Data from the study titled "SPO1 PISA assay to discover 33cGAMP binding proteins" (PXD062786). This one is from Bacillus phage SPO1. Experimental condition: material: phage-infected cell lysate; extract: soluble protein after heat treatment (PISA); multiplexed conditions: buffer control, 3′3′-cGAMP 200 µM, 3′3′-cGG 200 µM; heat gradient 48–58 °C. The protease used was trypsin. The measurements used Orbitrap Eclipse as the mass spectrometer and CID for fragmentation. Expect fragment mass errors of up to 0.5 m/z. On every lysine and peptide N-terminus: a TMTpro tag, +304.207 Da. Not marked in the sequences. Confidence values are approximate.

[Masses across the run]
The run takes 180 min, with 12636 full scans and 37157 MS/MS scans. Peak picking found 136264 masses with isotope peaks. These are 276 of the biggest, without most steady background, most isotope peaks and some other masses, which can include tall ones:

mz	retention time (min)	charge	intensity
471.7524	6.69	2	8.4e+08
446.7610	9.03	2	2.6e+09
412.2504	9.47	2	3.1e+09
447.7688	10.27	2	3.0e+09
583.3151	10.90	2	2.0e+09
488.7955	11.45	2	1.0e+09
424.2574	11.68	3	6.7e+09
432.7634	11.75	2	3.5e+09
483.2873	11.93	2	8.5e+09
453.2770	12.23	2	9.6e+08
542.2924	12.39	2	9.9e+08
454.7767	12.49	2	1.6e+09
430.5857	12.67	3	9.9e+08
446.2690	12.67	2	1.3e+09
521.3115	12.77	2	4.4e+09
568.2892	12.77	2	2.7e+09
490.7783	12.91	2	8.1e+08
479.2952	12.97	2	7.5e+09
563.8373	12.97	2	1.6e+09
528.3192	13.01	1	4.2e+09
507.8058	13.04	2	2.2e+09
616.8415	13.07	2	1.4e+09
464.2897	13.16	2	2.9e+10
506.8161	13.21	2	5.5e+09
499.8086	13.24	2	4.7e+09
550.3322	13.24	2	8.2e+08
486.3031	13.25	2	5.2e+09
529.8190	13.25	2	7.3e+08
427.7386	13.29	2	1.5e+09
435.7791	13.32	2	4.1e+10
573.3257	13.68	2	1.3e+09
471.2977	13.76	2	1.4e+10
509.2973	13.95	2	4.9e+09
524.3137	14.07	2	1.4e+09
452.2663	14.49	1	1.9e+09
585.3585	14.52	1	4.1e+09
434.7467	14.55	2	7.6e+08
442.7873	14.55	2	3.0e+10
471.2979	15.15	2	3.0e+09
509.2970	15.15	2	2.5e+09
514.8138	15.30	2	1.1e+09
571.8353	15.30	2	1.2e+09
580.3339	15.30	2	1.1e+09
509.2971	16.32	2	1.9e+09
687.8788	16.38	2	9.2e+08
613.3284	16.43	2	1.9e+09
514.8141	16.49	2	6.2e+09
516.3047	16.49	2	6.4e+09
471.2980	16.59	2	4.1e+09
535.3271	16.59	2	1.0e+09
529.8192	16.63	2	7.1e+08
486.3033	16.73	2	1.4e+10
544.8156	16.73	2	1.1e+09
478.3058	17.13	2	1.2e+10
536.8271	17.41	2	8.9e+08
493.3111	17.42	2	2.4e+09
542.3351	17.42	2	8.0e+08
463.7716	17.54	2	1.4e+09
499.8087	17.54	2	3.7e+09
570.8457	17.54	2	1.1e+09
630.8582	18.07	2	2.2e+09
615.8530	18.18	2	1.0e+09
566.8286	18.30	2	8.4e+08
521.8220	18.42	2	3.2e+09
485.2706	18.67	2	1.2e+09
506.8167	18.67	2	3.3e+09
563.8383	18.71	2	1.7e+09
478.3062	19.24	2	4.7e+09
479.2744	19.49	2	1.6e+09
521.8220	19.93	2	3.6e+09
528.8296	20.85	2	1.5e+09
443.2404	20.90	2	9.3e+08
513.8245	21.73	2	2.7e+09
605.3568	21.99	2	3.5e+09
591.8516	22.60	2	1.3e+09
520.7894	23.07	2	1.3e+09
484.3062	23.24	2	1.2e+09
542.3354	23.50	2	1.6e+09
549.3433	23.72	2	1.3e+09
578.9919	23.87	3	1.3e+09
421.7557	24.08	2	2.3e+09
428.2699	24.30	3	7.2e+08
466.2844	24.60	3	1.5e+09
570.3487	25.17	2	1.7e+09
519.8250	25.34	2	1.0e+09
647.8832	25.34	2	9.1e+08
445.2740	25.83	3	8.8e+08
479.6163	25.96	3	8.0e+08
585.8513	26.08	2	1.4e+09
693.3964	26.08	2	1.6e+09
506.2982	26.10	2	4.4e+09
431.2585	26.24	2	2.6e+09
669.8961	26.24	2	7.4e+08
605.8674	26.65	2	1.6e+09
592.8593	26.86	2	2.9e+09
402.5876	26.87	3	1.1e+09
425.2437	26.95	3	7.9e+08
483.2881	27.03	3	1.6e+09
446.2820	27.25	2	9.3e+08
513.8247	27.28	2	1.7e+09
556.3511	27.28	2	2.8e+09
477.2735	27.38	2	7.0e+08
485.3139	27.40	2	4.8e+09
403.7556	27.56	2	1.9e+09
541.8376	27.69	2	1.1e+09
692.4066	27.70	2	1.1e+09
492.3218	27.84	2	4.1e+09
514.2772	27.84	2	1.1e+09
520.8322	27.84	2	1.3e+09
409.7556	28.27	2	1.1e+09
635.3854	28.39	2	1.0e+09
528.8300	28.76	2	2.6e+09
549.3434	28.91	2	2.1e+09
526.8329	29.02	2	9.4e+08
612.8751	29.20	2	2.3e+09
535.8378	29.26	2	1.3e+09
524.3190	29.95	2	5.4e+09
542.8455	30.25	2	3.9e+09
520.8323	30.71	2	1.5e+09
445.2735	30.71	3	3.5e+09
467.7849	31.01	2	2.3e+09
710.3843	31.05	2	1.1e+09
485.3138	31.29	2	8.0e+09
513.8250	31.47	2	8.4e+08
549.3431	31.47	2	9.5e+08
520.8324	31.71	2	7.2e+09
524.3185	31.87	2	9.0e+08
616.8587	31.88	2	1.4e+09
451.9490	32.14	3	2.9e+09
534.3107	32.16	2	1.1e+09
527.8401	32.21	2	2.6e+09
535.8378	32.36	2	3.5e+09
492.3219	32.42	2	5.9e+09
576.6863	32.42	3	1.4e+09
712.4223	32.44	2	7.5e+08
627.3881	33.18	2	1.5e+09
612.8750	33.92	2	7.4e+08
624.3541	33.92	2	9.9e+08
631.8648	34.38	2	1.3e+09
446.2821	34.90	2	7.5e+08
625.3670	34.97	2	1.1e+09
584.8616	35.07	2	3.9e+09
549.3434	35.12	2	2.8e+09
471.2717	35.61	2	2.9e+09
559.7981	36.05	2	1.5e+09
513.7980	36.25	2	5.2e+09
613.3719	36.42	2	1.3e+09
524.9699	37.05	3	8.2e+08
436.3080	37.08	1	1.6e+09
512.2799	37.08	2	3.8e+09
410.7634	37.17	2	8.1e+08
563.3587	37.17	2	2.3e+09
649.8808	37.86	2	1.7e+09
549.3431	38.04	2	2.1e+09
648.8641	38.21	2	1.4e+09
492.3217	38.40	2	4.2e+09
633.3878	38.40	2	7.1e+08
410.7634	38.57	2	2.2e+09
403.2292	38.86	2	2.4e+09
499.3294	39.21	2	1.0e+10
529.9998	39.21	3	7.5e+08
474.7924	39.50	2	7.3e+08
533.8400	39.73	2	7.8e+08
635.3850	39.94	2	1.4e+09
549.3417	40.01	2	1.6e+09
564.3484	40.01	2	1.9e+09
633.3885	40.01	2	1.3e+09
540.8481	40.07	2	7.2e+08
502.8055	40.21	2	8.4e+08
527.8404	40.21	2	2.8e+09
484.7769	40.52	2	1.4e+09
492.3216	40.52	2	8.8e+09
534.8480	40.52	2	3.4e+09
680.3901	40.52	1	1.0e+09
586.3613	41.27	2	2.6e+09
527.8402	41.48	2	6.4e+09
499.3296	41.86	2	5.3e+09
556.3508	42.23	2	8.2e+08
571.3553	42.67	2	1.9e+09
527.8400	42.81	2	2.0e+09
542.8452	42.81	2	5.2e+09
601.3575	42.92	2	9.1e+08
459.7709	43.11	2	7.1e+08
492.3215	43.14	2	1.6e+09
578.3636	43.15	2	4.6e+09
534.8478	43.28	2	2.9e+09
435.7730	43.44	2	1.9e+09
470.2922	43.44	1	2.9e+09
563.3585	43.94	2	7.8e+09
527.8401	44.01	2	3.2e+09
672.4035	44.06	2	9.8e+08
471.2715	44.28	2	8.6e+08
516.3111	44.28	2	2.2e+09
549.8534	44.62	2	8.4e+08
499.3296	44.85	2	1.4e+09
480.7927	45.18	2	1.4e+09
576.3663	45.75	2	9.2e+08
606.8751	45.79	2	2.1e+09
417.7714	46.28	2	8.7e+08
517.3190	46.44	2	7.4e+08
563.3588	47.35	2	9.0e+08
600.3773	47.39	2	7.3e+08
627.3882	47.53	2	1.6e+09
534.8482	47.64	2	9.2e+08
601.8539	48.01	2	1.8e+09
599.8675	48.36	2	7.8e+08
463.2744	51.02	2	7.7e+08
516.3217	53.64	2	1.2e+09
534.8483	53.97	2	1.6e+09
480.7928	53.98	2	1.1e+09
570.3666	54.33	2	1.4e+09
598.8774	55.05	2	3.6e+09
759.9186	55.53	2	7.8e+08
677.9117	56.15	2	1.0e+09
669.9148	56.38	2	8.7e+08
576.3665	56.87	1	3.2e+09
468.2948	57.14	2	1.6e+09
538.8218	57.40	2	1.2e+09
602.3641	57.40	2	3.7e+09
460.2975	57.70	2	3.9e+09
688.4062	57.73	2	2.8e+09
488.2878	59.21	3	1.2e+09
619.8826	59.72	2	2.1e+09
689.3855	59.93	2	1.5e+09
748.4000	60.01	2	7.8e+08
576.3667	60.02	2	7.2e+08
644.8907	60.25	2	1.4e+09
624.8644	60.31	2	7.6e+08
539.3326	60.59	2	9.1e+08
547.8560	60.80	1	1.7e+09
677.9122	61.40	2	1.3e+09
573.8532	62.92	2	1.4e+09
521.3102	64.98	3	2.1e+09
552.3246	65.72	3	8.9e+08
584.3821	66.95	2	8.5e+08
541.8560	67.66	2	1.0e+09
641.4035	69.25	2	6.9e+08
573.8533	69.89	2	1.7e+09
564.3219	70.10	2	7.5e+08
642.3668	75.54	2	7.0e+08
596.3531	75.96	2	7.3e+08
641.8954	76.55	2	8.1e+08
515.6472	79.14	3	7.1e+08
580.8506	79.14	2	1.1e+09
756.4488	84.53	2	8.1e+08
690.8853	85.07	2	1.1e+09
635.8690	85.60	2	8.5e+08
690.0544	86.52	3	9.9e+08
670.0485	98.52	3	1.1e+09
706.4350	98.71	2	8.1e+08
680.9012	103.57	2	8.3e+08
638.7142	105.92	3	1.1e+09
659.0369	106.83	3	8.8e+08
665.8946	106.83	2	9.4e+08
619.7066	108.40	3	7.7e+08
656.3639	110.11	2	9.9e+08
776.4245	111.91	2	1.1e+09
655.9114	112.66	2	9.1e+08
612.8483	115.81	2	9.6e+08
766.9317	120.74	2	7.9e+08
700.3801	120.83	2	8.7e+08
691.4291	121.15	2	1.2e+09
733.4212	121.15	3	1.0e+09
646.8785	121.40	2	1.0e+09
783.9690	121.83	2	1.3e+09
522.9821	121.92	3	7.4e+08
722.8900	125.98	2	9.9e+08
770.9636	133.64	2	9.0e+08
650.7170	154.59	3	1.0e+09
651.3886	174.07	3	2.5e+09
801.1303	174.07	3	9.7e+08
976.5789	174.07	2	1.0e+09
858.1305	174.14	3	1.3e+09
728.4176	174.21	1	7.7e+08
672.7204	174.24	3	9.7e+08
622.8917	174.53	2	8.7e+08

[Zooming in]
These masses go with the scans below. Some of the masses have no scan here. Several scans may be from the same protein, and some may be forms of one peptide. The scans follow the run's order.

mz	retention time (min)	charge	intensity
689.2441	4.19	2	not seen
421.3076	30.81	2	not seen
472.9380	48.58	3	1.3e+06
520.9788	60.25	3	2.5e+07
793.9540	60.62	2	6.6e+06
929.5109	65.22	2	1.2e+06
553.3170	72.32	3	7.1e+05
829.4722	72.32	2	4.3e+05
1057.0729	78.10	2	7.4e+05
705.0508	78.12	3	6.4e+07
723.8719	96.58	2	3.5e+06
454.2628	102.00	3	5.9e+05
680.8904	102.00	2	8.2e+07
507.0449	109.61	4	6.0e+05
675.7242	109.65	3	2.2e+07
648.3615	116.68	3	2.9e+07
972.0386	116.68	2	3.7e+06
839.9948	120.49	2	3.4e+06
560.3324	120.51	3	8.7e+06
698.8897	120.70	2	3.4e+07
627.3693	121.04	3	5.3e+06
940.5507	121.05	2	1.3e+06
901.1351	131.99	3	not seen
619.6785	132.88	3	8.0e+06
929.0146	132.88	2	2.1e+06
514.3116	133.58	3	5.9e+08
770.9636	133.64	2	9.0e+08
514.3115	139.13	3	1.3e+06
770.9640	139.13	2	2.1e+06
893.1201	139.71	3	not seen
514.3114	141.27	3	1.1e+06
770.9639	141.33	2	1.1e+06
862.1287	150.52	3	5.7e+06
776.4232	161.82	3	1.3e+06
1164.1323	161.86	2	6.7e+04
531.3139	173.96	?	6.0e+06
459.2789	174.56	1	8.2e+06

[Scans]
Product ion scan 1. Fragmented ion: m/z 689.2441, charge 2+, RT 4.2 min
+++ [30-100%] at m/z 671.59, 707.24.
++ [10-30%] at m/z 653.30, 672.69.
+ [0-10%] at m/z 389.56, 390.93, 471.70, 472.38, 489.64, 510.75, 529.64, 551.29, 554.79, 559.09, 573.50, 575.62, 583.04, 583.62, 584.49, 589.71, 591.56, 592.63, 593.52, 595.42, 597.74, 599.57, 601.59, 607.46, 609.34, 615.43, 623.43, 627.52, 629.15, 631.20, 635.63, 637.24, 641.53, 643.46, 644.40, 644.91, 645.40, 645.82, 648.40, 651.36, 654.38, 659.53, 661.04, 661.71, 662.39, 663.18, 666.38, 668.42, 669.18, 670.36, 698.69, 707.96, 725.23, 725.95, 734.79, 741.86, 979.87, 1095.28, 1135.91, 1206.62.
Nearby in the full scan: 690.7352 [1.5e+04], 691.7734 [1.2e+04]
Proposed sequence: not identified

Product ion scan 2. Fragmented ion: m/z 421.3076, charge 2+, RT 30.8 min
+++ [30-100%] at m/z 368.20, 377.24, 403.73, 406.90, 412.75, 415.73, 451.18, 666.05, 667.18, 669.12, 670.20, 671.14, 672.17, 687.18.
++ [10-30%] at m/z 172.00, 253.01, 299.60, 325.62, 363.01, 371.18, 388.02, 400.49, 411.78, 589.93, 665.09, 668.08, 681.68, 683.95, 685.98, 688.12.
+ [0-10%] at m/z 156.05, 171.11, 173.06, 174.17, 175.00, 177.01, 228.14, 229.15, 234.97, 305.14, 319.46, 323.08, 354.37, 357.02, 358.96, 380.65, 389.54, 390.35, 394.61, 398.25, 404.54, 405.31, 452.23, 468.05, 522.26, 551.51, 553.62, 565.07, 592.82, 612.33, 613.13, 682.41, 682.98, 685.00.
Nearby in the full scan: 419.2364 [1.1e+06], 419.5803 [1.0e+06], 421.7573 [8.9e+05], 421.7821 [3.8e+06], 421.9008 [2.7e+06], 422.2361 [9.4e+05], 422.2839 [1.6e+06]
Proposed sequence: none found

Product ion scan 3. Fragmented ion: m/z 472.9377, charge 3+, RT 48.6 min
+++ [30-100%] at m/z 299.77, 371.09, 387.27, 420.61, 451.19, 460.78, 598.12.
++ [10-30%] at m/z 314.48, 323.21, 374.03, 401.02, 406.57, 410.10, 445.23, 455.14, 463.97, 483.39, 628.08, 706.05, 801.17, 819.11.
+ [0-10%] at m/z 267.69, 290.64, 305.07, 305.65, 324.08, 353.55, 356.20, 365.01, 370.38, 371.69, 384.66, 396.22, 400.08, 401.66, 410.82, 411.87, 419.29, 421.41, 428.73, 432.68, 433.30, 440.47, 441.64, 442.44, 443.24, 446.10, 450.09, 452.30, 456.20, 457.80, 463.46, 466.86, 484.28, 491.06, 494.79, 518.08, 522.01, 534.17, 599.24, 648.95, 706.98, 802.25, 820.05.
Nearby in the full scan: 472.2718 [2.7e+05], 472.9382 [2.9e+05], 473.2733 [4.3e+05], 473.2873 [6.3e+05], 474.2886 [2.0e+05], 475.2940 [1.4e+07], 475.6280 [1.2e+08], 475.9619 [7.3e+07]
Proposed sequence: QTDGLM[Oxidation]K (confidence 99%)
Marked peaks: {"b2++": 267.69, "y2++": 299.77, "y4++": 384.66, "b5-H2O++": 401.02, "b5++": 410.10, "y1": 451.19, "y1 iso1": 452.30, "b2": 534.17, "y2": 598.12, "y2 iso1": 599.24, "b4": 706.05, "b4 iso1": 706.98, "b5-H2O": 801.17, "b5-H2O iso1": 802.25, "b5": 819.11, "b5 iso1": 820.05}

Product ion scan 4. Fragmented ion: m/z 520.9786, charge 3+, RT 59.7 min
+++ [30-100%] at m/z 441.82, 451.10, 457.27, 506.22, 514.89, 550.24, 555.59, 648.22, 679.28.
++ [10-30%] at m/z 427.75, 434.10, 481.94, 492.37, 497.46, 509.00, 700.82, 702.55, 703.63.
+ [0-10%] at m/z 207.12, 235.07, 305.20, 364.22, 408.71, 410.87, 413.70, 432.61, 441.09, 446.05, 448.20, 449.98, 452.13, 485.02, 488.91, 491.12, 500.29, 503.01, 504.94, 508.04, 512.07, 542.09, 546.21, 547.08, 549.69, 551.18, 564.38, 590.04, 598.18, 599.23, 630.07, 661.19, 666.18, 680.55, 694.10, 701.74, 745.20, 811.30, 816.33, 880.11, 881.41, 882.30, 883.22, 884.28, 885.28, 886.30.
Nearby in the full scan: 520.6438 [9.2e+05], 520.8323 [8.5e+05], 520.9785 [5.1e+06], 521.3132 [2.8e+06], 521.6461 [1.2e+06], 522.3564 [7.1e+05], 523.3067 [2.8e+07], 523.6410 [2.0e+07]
Proposed sequence: ELTPHEVK (confidence 99%)
Marked peaks: {"y4++": 408.71, "b1": 434.10, "b5++": 441.82, "y1": 451.10, "y1 iso1": 452.13, "y5++": 457.27, "b6++": 506.22, "precursor-H2O+++": 514.89, "y2": 550.24, "y2 iso1": 551.18, "b7++": 555.59, "y7++": 564.38, "b3": 648.22, "y3": 679.28, "y4": 816.33, "b5": 882.30}

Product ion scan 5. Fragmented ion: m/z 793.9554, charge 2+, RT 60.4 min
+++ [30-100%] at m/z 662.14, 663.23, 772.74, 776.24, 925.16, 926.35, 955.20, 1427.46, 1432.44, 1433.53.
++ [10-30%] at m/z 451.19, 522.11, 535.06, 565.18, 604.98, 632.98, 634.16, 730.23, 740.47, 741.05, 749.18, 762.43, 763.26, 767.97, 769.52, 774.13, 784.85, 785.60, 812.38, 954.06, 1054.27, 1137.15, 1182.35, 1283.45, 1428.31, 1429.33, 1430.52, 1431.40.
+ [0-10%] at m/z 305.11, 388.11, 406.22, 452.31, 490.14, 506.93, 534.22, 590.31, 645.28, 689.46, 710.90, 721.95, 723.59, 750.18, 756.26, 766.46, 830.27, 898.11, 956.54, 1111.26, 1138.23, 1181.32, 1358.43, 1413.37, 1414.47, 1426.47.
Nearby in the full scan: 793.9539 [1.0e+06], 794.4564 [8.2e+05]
Proposed sequence: TQVYEPNK (confidence 95%)
Marked peaks: {"b1": 406.22, "y1": 451.19, "y1 iso1": 452.31, "b2": 534.22, "y2": 565.18, "a3": 604.98, "b3": 632.98, "y3-NH3": 645.28, "y3": 662.14, "y4-NH3": 774.13, "precursor-H2O++": 784.85, "b5": 925.16, "y5": 954.06, "y7": 1181.32}

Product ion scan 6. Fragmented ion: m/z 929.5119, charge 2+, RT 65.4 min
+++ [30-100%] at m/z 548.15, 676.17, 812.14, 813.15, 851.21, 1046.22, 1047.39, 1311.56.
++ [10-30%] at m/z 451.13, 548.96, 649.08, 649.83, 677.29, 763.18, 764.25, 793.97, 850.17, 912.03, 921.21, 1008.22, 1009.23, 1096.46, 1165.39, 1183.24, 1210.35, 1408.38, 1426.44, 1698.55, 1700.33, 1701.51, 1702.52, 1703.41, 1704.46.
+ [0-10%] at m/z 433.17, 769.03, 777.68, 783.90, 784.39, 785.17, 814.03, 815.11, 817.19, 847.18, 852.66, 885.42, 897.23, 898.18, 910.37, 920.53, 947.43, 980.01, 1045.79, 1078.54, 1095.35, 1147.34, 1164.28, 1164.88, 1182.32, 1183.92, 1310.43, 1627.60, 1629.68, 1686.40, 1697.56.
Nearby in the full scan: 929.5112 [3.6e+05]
Proposed sequence: QDTYPVSSPQK (confidence 99%)
Marked peaks: {"b1 or y1-H2O": 433.17, "y1": 451.13, "b2": 548.15, "b2 iso1": 548.96, "b3": 649.08, "y3": 676.17, "y3 iso1": 677.29, "y4": 763.18, "y4 iso1": 764.25, "b4-H2O": 793.97, "b4": 812.14, "y5": 850.17, "b6": 1008.22, "y7": 1046.22, "b7": 1095.35, "b8-H2O": 1164.28, "b8-NH3": 1165.39, "b8": 1182.32, "y9": 1310.43}

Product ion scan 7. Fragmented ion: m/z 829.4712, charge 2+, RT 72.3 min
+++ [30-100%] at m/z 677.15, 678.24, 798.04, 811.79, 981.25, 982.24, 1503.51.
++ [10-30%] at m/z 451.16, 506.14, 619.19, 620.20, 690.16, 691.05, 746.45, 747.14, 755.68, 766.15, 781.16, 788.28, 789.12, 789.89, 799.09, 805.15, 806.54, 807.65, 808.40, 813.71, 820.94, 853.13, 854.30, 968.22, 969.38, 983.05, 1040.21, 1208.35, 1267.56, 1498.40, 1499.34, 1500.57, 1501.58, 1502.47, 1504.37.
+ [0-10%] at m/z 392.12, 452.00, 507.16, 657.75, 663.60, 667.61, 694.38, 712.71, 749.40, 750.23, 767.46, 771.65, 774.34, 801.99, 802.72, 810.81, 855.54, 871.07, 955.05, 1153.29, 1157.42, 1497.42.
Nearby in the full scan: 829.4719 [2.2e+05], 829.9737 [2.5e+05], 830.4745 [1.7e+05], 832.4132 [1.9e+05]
Proposed sequence: SNLAYQPEK (confidence 99%)
Marked peaks: {"b1": 392.12, "y1": 451.16, "y1 iso1": 452.00, "b2": 506.14, "b2 iso1": 507.16, "b3": 619.19, "y3": 677.15, "y3 iso1": 678.24, "b4": 690.16, "y4-NH3": 788.28, "y4": 805.15, "b5": 853.13, "y5": 968.22, "b6": 981.25}

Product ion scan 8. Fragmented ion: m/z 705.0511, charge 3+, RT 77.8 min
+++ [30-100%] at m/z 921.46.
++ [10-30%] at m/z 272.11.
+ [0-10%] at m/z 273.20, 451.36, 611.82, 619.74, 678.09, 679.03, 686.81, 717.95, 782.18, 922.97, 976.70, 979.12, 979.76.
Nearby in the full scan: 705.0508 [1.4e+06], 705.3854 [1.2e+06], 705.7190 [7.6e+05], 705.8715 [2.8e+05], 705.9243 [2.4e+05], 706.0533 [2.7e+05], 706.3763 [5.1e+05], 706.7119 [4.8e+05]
Proposed sequence: ETLAAKPDEYDPR (confidence 90%)
Marked peaks: {"y2": 272.11, "b6++": 611.82, "b8++": 717.95, "b11++": 921.46}

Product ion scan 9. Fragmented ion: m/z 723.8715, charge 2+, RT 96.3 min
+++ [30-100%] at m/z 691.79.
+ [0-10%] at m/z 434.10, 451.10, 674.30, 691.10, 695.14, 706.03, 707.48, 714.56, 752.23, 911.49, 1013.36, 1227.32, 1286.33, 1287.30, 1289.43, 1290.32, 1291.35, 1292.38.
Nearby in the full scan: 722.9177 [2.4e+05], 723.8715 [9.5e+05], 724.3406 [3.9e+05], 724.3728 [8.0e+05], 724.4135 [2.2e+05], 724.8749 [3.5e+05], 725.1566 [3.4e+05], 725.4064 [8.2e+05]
Proposed sequence: EM[Oxidation]NPFLGYR (confidence 90%)
Marked peaks: -

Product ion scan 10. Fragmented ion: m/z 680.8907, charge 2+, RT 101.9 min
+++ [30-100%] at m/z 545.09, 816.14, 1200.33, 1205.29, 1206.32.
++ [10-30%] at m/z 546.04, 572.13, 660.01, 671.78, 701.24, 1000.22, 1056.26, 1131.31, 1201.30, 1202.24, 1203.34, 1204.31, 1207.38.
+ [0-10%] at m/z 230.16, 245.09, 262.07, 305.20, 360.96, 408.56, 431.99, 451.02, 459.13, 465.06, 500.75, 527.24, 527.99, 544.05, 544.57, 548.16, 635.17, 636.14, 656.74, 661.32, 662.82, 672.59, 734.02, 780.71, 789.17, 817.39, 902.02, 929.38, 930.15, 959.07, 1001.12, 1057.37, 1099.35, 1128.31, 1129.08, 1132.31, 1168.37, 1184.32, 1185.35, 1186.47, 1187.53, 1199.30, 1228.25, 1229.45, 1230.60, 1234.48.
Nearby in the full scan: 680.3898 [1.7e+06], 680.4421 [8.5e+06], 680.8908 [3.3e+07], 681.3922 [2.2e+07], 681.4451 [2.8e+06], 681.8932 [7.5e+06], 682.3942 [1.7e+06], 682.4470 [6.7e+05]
Proposed sequence: PGLEDLAVSR (confidence 99%)
Marked peaks: {"y3": 360.96, "y4": 431.99, "b2": 459.13, "y5-H2O": 527.24, "a3": 544.05, "y5": 545.09, "y5 iso1": 546.04, "b3": 572.13, "y6": 660.01, "precursor-H2O++": 671.78, "b4": 701.24, "y7": 789.17, "b5": 816.14, "b6": 929.38, "b7": 1000.22, "b7 iso1": 1001.12, "b8": 1099.35, "b9-H2O": 1168.37, "b9": 1186.47, "b9 iso1": 1187.53}

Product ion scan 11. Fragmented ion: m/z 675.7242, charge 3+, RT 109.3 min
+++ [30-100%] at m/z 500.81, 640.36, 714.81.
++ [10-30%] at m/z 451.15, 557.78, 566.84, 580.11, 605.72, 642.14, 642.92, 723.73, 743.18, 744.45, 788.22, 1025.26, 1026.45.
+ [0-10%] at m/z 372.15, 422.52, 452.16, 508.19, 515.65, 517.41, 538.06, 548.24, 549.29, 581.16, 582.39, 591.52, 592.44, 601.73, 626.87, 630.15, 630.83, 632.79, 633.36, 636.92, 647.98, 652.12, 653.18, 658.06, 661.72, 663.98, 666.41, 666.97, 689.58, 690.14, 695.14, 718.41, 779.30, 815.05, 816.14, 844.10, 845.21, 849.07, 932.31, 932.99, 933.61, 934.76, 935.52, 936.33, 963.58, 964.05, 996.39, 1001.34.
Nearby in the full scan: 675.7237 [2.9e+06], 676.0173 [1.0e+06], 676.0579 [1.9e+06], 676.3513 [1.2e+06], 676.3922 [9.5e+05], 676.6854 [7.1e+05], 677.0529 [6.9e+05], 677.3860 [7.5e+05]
Proposed sequence: RDVLPDPIYNSK (confidence 95%)
Marked peaks: {"y1": 451.15, "y1 iso1": 452.16, "b6++": 500.81, "y2": 538.06, "b8++": 605.72, "y3": 652.12, "b10++": 744.45, "b4": 788.22, "y6": 1025.26}

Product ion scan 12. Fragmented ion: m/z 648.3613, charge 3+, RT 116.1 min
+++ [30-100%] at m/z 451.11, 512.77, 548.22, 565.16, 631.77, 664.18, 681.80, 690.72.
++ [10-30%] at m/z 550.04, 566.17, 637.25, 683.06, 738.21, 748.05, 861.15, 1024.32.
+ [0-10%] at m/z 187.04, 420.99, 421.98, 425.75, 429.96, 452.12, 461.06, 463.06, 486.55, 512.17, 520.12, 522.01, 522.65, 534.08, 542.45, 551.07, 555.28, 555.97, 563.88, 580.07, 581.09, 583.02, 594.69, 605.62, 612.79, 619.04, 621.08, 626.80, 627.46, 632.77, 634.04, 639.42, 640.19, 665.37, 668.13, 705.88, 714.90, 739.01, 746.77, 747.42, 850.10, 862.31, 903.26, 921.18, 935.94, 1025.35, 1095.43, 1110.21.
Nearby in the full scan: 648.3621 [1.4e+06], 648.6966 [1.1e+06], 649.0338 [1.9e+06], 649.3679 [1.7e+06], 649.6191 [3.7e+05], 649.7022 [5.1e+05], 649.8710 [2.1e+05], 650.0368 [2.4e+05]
Proposed sequence: NNPDILAGYTEK (confidence 90%)
Marked peaks: {"y1": 451.11, "y1 iso1": 452.12, "y6++ or b6++": 486.55, "b7-H2O++": 512.77, "b8++": 550.04, "y2": 580.07, "b9++": 631.77, "y3-NH3": 664.18, "y3-NH3 iso1": 665.37, "y10++": 705.88, "b11-H2O++ or b11-NH3++": 738.21, "b11++": 746.77, "b7-H2O": 1024.32, "b7-H2O iso1": 1025.35}

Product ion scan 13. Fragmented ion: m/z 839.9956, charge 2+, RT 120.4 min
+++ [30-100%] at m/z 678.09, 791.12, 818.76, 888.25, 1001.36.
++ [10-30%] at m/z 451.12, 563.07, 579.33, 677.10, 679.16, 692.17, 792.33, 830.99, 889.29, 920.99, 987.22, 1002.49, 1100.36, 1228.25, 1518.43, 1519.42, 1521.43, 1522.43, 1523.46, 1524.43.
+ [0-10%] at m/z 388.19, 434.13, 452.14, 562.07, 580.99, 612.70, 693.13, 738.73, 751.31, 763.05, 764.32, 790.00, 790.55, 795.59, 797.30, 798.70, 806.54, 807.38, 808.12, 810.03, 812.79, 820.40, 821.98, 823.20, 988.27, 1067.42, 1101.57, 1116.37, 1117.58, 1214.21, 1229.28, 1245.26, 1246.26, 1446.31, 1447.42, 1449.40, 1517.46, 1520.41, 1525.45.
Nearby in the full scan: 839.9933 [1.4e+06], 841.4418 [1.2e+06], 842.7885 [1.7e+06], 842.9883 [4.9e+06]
Proposed sequence: EEDIPVLQK (confidence 99%)
Marked peaks: {"b1": 434.13, "y1": 451.12, "y1 iso1": 452.14, "y2-NH3": 562.07, "b2": 563.07, "b3": 678.09, "b3 iso1": 679.16, "y3": 692.17, "y3 iso1": 693.13, "a4": 763.05, "b4 or y4": 791.12, "precursor-H2O++": 830.99, "y5": 888.25, "y5 iso1": 889.29, "b6": 987.22, "b6 iso1": 988.27, "y6": 1001.36, "y6 iso1": 1002.49, "b7": 1100.36, "y7": 1116.37}

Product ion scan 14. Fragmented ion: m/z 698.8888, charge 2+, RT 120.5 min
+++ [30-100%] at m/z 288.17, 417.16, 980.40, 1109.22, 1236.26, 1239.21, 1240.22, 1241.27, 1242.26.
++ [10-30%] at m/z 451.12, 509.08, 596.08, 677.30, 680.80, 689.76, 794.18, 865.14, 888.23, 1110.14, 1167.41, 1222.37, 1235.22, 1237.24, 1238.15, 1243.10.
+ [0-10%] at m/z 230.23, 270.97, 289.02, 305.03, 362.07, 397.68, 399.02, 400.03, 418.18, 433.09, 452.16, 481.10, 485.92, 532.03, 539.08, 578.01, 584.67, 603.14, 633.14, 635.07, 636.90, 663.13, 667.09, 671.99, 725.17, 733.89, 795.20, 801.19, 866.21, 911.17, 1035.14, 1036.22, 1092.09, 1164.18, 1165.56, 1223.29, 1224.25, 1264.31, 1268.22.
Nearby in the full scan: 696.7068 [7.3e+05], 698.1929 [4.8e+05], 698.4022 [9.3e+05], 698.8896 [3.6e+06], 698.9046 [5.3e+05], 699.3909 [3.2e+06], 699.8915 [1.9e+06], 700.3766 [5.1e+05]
Proposed sequence: GFSVVADEIR (confidence 99%)
Marked peaks: {"y2-NH3": 270.97, "y2": 288.17, "b1": 362.07, "y3-H2O": 399.02, "y3": 417.16, "y3 iso1": 418.18, "a2": 481.10, "b2": 509.08, "y4": 532.03, "b3-H2O": 578.01, "b3": 596.08, "y5": 603.14, "a4": 667.09, "b4-H2O": 677.30, "precursor-H2O++": 689.76, "b5": 794.18, "b5 iso1": 795.20, "y7": 801.19, "b6": 865.14, "b6 iso1": 866.21, "y8": 888.23, "b7": 980.40, "b8": 1109.22, "b8 iso1": 1110.14, "b9": 1222.37, "b9 iso1": 1223.29}

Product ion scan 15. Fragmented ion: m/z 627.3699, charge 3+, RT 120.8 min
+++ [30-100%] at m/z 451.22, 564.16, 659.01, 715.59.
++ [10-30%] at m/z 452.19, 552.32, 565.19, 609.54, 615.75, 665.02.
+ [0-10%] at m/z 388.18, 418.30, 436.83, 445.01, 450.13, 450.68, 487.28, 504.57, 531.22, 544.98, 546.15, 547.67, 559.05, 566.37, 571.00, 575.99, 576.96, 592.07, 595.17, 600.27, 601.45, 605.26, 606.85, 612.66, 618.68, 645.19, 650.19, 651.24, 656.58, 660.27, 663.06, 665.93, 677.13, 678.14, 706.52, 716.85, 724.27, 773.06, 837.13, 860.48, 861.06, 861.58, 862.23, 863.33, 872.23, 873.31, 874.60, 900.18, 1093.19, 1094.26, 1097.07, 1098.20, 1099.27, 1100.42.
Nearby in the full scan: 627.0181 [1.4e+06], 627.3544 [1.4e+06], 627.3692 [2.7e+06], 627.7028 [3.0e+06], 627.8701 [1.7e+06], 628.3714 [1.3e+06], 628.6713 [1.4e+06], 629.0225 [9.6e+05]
Proposed sequence: INSPGVTDEVLK (confidence 99%)
Marked peaks: {"y1": 451.22, "y1 iso1": 452.19, "y2": 564.16, "y2 iso1": 565.19, "b9++": 609.54, "b10++": 659.01, "b11++": 715.59, "b6": 872.23, "b6 iso1": 873.31}

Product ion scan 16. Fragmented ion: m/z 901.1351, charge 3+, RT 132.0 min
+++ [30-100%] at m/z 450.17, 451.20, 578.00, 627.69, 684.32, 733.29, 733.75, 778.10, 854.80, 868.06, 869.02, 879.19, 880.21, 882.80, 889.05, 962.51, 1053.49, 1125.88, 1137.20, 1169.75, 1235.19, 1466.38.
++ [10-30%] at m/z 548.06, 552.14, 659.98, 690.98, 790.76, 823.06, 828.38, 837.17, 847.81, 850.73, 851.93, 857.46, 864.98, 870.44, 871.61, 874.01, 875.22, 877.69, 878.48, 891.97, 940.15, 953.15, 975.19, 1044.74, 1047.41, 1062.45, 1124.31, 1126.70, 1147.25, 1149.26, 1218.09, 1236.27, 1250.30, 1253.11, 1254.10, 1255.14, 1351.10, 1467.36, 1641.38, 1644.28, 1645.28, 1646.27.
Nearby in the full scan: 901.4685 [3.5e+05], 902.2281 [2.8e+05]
Proposed sequence: IEIYTSNELVNQNTSIQSSTR (confidence 99%)
Marked peaks: {"y4": 450.17, "y10-H2O++": 552.14, "y5": 578.00, "b3": 659.98, "y6": 690.98, "b10++": 733.75, "y7": 778.10, "b11++": 790.76, "b4": 823.06, "b12++": 854.80, "y8": 879.19, "y16++": 889.05, "y17++": 940.15, "b14++": 962.51, "y9-H2O": 975.19, "b16-H2O++": 1053.49, "b16++": 1062.45, "b18++": 1169.75, "y11": 1235.19, "y11 iso1": 1236.27, "b20-H2O++": 1255.14, "b10": 1466.38, "b10 iso1": 1467.36}

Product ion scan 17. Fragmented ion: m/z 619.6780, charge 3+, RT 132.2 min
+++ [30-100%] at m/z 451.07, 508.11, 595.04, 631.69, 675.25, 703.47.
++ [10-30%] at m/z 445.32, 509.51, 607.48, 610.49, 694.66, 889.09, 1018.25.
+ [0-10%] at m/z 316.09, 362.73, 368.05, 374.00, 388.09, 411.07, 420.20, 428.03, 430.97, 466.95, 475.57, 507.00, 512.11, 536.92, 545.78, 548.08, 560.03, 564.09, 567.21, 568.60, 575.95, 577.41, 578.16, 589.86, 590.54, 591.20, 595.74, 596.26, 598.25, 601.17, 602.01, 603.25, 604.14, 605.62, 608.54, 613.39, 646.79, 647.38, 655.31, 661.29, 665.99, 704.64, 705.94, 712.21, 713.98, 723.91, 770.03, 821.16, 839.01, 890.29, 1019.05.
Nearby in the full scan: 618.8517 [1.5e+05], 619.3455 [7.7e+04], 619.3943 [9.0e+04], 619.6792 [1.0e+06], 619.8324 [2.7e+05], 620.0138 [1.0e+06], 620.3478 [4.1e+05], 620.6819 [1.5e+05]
Proposed sequence: TALLWEDESGK (confidence 99%)
Marked peaks: {"b5++": 445.32, "y1": 451.07, "y2": 508.11, "b6++": 509.51, "y3": 595.04, "b8++": 631.69, "b9++": 675.25, "b10-H2O++": 694.66, "b10++": 703.47, "y5": 839.01, "b5": 889.09, "b5 iso1": 890.29, "b6": 1018.25, "b6 iso1": 1019.05}

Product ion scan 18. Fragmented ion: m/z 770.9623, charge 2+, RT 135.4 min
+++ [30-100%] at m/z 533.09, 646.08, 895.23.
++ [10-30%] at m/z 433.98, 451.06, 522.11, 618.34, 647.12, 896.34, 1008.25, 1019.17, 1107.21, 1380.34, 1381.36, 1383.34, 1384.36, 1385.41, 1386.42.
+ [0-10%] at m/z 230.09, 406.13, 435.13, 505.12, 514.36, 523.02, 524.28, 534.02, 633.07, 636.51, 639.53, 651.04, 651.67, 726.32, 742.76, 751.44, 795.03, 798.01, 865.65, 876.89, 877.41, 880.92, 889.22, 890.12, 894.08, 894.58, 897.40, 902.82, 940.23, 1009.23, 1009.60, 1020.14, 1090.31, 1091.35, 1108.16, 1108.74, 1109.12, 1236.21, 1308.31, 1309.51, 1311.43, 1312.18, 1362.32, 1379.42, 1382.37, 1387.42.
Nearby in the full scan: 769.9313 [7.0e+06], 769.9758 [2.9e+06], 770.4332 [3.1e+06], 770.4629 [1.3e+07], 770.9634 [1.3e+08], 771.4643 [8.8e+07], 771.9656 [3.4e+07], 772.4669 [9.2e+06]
Proposed sequence: EVLPFEAK (confidence 99%)
Marked peaks: {"a1": 406.13, "b1": 433.98, "b1 iso1": 435.13, "y1": 451.06, "y2": 522.11, "y2 iso1": 523.02, "b2": 533.09, "b2 iso1": 534.02, "a3": 618.34, "b3": 646.08, "b3 iso1": 647.12, "y3": 651.04, "y4": 798.01, "b5": 890.12, "y5": 895.23, "y5 iso1": 896.34, "y6": 1008.25, "y6 iso1": 1009.23, "b6": 1019.17, "b6 iso1": 1020.14, "y7": 1107.21, "y7 iso1": 1108.16}

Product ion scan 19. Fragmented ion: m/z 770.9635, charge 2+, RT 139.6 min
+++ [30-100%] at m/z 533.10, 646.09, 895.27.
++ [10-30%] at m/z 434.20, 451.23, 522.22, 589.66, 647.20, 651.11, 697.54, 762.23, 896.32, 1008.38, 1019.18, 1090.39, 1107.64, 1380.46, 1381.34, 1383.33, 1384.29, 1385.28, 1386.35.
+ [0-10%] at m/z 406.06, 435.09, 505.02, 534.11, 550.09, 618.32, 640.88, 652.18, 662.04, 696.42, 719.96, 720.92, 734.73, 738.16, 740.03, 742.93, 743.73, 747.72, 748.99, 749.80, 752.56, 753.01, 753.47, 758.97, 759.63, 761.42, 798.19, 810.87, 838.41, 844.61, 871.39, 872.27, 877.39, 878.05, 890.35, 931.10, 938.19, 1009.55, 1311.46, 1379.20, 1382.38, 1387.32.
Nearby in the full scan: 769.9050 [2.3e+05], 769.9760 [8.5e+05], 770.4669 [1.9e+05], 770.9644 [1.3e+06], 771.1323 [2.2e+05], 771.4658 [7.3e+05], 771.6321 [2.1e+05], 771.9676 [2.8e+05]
Same precursor as scan 18, but 4 min later. Recurring here: that scan's b6, y1, y2, y3, y4, y5, y6 and y7.
Proposed sequence: EVLPFEAK (confidence 99%)
Marked peaks: {"a1": 406.06, "b1 or y1-NH3": 434.20, "y1": 451.23, "y2": 522.22, "b2": 533.10, "b2 iso1": 534.11, "a3": 618.32, "b3": 646.09, "b3 iso1": 647.20, "y3": 651.11, "y3 iso1": 652.18, "y4": 798.19, "b5-H2O": 872.27, "y5-H2O": 877.39, "b5": 890.35, "y5": 895.27, "y5 iso1": 896.32, "y6": 1008.38, "y6 iso1": 1009.55, "b6": 1019.18, "b7": 1090.39, "y7": 1107.64}

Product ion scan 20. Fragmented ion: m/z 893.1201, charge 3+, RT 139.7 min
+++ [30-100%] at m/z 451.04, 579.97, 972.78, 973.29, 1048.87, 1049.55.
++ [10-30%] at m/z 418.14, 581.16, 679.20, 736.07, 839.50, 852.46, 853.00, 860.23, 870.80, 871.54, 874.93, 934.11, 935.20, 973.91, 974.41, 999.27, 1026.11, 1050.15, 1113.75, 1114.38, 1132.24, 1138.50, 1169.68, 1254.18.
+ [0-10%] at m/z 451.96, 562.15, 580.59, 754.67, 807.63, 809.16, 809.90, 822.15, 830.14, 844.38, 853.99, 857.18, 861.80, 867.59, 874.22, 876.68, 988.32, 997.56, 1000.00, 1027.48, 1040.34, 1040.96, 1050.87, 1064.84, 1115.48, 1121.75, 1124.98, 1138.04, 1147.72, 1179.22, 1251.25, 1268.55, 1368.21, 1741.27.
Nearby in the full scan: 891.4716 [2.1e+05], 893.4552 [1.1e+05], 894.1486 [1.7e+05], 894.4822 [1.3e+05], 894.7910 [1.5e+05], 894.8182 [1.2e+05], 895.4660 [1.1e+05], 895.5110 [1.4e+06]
Proposed sequence: ENDFYPVNQSEIEEVEK (confidence 99%)
Marked peaks: {"y1": 451.04, "y1 iso1": 451.96, "y2-H2O": 562.15, "y2": 579.97, "y3": 679.20, "y10++": 754.67, "y12++": 853.00, "b12-H2O++": 861.80, "b12++": 870.80, "y13++": 934.11, "b13++": 935.20, "b5": 973.29, "b14++": 1000.00, "b15-H2O++": 1040.34, "b15++": 1049.55, "y6": 1050.15, "y7": 1179.22}

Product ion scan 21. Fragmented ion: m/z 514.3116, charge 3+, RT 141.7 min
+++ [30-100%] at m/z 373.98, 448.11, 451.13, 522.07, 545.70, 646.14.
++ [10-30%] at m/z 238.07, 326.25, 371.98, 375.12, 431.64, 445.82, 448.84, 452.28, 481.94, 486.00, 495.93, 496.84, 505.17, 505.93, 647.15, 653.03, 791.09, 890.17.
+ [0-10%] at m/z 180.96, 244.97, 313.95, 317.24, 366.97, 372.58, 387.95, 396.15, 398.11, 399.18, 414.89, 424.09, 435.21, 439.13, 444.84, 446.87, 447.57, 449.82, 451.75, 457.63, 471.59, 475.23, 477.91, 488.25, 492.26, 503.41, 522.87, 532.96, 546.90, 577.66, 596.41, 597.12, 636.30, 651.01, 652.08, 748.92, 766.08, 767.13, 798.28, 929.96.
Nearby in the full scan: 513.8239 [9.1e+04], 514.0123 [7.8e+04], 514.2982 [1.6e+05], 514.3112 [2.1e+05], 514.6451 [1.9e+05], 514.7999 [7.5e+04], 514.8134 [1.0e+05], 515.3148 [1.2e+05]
Same neutral mass as scan 19, in a different charge state, but 2 min later. Recurring here: that scan's b2, b3, b5, y1, y2, y3 and y4.
Proposed sequence: EVLPFEAK (confidence 98%)
Marked peaks: {"y3++": 326.25, "b4++": 371.98, "y5-H2O++": 439.13, "b5++": 445.82, "y5++": 448.11, "y1": 451.13, "y2": 522.07, "b2": 532.96, "b7++": 545.70, "b3": 646.14, "b3 iso1": 647.15, "y3": 651.01, "y4": 798.28, "b5": 890.17}

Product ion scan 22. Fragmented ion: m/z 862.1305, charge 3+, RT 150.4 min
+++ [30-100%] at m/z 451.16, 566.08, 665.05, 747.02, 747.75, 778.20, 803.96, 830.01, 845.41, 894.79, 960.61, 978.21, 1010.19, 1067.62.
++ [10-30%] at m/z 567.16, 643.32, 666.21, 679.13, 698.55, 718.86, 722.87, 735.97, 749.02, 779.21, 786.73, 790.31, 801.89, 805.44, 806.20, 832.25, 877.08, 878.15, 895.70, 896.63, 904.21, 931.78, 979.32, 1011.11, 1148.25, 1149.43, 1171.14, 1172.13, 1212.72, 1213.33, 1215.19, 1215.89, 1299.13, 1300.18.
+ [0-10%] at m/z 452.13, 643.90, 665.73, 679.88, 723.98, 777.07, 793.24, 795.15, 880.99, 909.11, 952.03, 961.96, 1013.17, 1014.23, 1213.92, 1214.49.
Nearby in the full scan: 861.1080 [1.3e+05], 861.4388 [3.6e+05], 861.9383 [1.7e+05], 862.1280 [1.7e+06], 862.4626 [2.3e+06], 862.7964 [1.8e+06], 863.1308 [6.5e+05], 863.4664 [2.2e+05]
Proposed sequence: SESDSVFDQHGITVLVDK (confidence 99%)
Marked peaks: {"y1": 451.16, "y1 iso1": 452.13, "y2": 566.08, "y2 iso1": 567.16, "y9++": 643.32, "y3": 665.05, "b10++": 718.86, "b4": 722.87, "b4 iso1": 723.98, "b11++": 747.75, "y4": 778.20, "y4 iso1": 779.21, "b12++": 803.96, "b13-H2O++": 845.41, "y5": 877.08, "b14-H2O++": 894.79, "b14++": 904.21, "b6": 909.11, "y14++": 931.78, "b15++": 960.61, "y6": 978.21, "b16++": 1010.19, "b17++": 1067.62, "y8": 1148.25, "b8": 1171.14, "b9": 1299.13, "b9 iso1": 1300.18}

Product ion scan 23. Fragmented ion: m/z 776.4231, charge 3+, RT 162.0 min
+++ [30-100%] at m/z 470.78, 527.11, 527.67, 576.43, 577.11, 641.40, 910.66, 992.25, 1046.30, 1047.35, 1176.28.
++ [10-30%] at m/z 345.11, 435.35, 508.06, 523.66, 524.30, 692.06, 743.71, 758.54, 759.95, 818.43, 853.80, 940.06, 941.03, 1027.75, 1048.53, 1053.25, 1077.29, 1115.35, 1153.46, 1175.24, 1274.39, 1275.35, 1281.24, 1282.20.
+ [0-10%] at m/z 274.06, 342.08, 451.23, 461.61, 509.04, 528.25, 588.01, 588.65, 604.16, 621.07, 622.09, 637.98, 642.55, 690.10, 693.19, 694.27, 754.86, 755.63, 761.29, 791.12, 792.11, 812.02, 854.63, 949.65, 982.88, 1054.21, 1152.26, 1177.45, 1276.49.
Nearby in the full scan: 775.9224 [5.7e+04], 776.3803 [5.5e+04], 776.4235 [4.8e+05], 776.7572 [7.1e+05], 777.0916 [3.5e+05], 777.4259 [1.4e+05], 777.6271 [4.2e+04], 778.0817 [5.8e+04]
Proposed sequence: SYEQGALVEPSAVALYAVR (confidence 99%)
Marked peaks: {"y2": 274.06, "y3": 345.11, "y4": 508.06, "y4 iso1": 509.04, "y10++": 523.66, "a2": 527.11, "y11++": 588.01, "y5-NH3": 604.16, "y5": 621.07, "y5 iso1": 622.09, "b9++": 641.40, "y6": 692.06, "y15++": 758.54, "y7": 791.12, "y7 iso1": 792.11, "b4": 812.02, "b13++": 818.43, "b14++": 853.80, "b15++": 910.66, "b6": 940.06, "b16-H2O++": 982.88, "b16++": 992.25, "b17++": 1027.75, "y10": 1046.30, "b7": 1053.25, "b18++": 1077.29, "b8": 1152.26, "y11": 1175.24, "y12": 1274.39, "b9": 1281.24}

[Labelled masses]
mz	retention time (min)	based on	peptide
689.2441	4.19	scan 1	unknown
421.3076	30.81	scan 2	unknown
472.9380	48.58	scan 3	QTDGLM[Oxidation]K
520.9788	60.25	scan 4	ELTPHEVK
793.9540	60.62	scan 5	TQVYEPNK
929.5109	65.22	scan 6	QDTYPVSSPQK
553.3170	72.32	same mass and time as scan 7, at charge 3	SNLAYQPEK
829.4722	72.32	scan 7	SNLAYQPEK
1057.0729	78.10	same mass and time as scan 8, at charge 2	ETLAAKPDEYDPR
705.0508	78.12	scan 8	ETLAAKPDEYDPR
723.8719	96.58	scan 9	EM[Oxidation]NPFLGYR
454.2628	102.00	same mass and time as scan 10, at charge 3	PGLEDLAVSR
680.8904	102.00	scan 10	PGLEDLAVSR
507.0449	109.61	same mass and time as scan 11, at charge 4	RDVLPDPIYNSK
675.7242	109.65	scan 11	RDVLPDPIYNSK
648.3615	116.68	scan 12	NNPDILAGYTEK
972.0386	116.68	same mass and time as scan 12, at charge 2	NNPDILAGYTEK
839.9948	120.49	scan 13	EEDIPVLQK
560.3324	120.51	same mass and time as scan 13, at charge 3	EEDIPVLQK
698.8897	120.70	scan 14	GFSVVADEIR
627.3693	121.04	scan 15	INSPGVTDEVLK
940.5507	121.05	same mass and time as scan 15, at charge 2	INSPGVTDEVLK
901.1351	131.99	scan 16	IEIYTSNELVNQNTSIQSSTR
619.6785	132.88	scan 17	TALLWEDESGK
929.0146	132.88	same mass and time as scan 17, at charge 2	TALLWEDESGK
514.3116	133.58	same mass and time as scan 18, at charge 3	EVLPFEAK
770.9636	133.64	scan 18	EVLPFEAK
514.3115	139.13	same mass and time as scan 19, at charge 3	EVLPFEAK
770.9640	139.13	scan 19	EVLPFEAK
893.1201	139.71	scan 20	ENDFYPVNQSEIEEVEK
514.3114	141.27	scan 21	EVLPFEAK
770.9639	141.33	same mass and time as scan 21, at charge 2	EVLPFEAK
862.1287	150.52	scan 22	SESDSVFDQHGITVLVDK
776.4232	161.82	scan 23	SYEQGALVEPSAVALYAVR
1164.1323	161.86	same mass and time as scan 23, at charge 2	SYEQGALVEPSAVALYAVR
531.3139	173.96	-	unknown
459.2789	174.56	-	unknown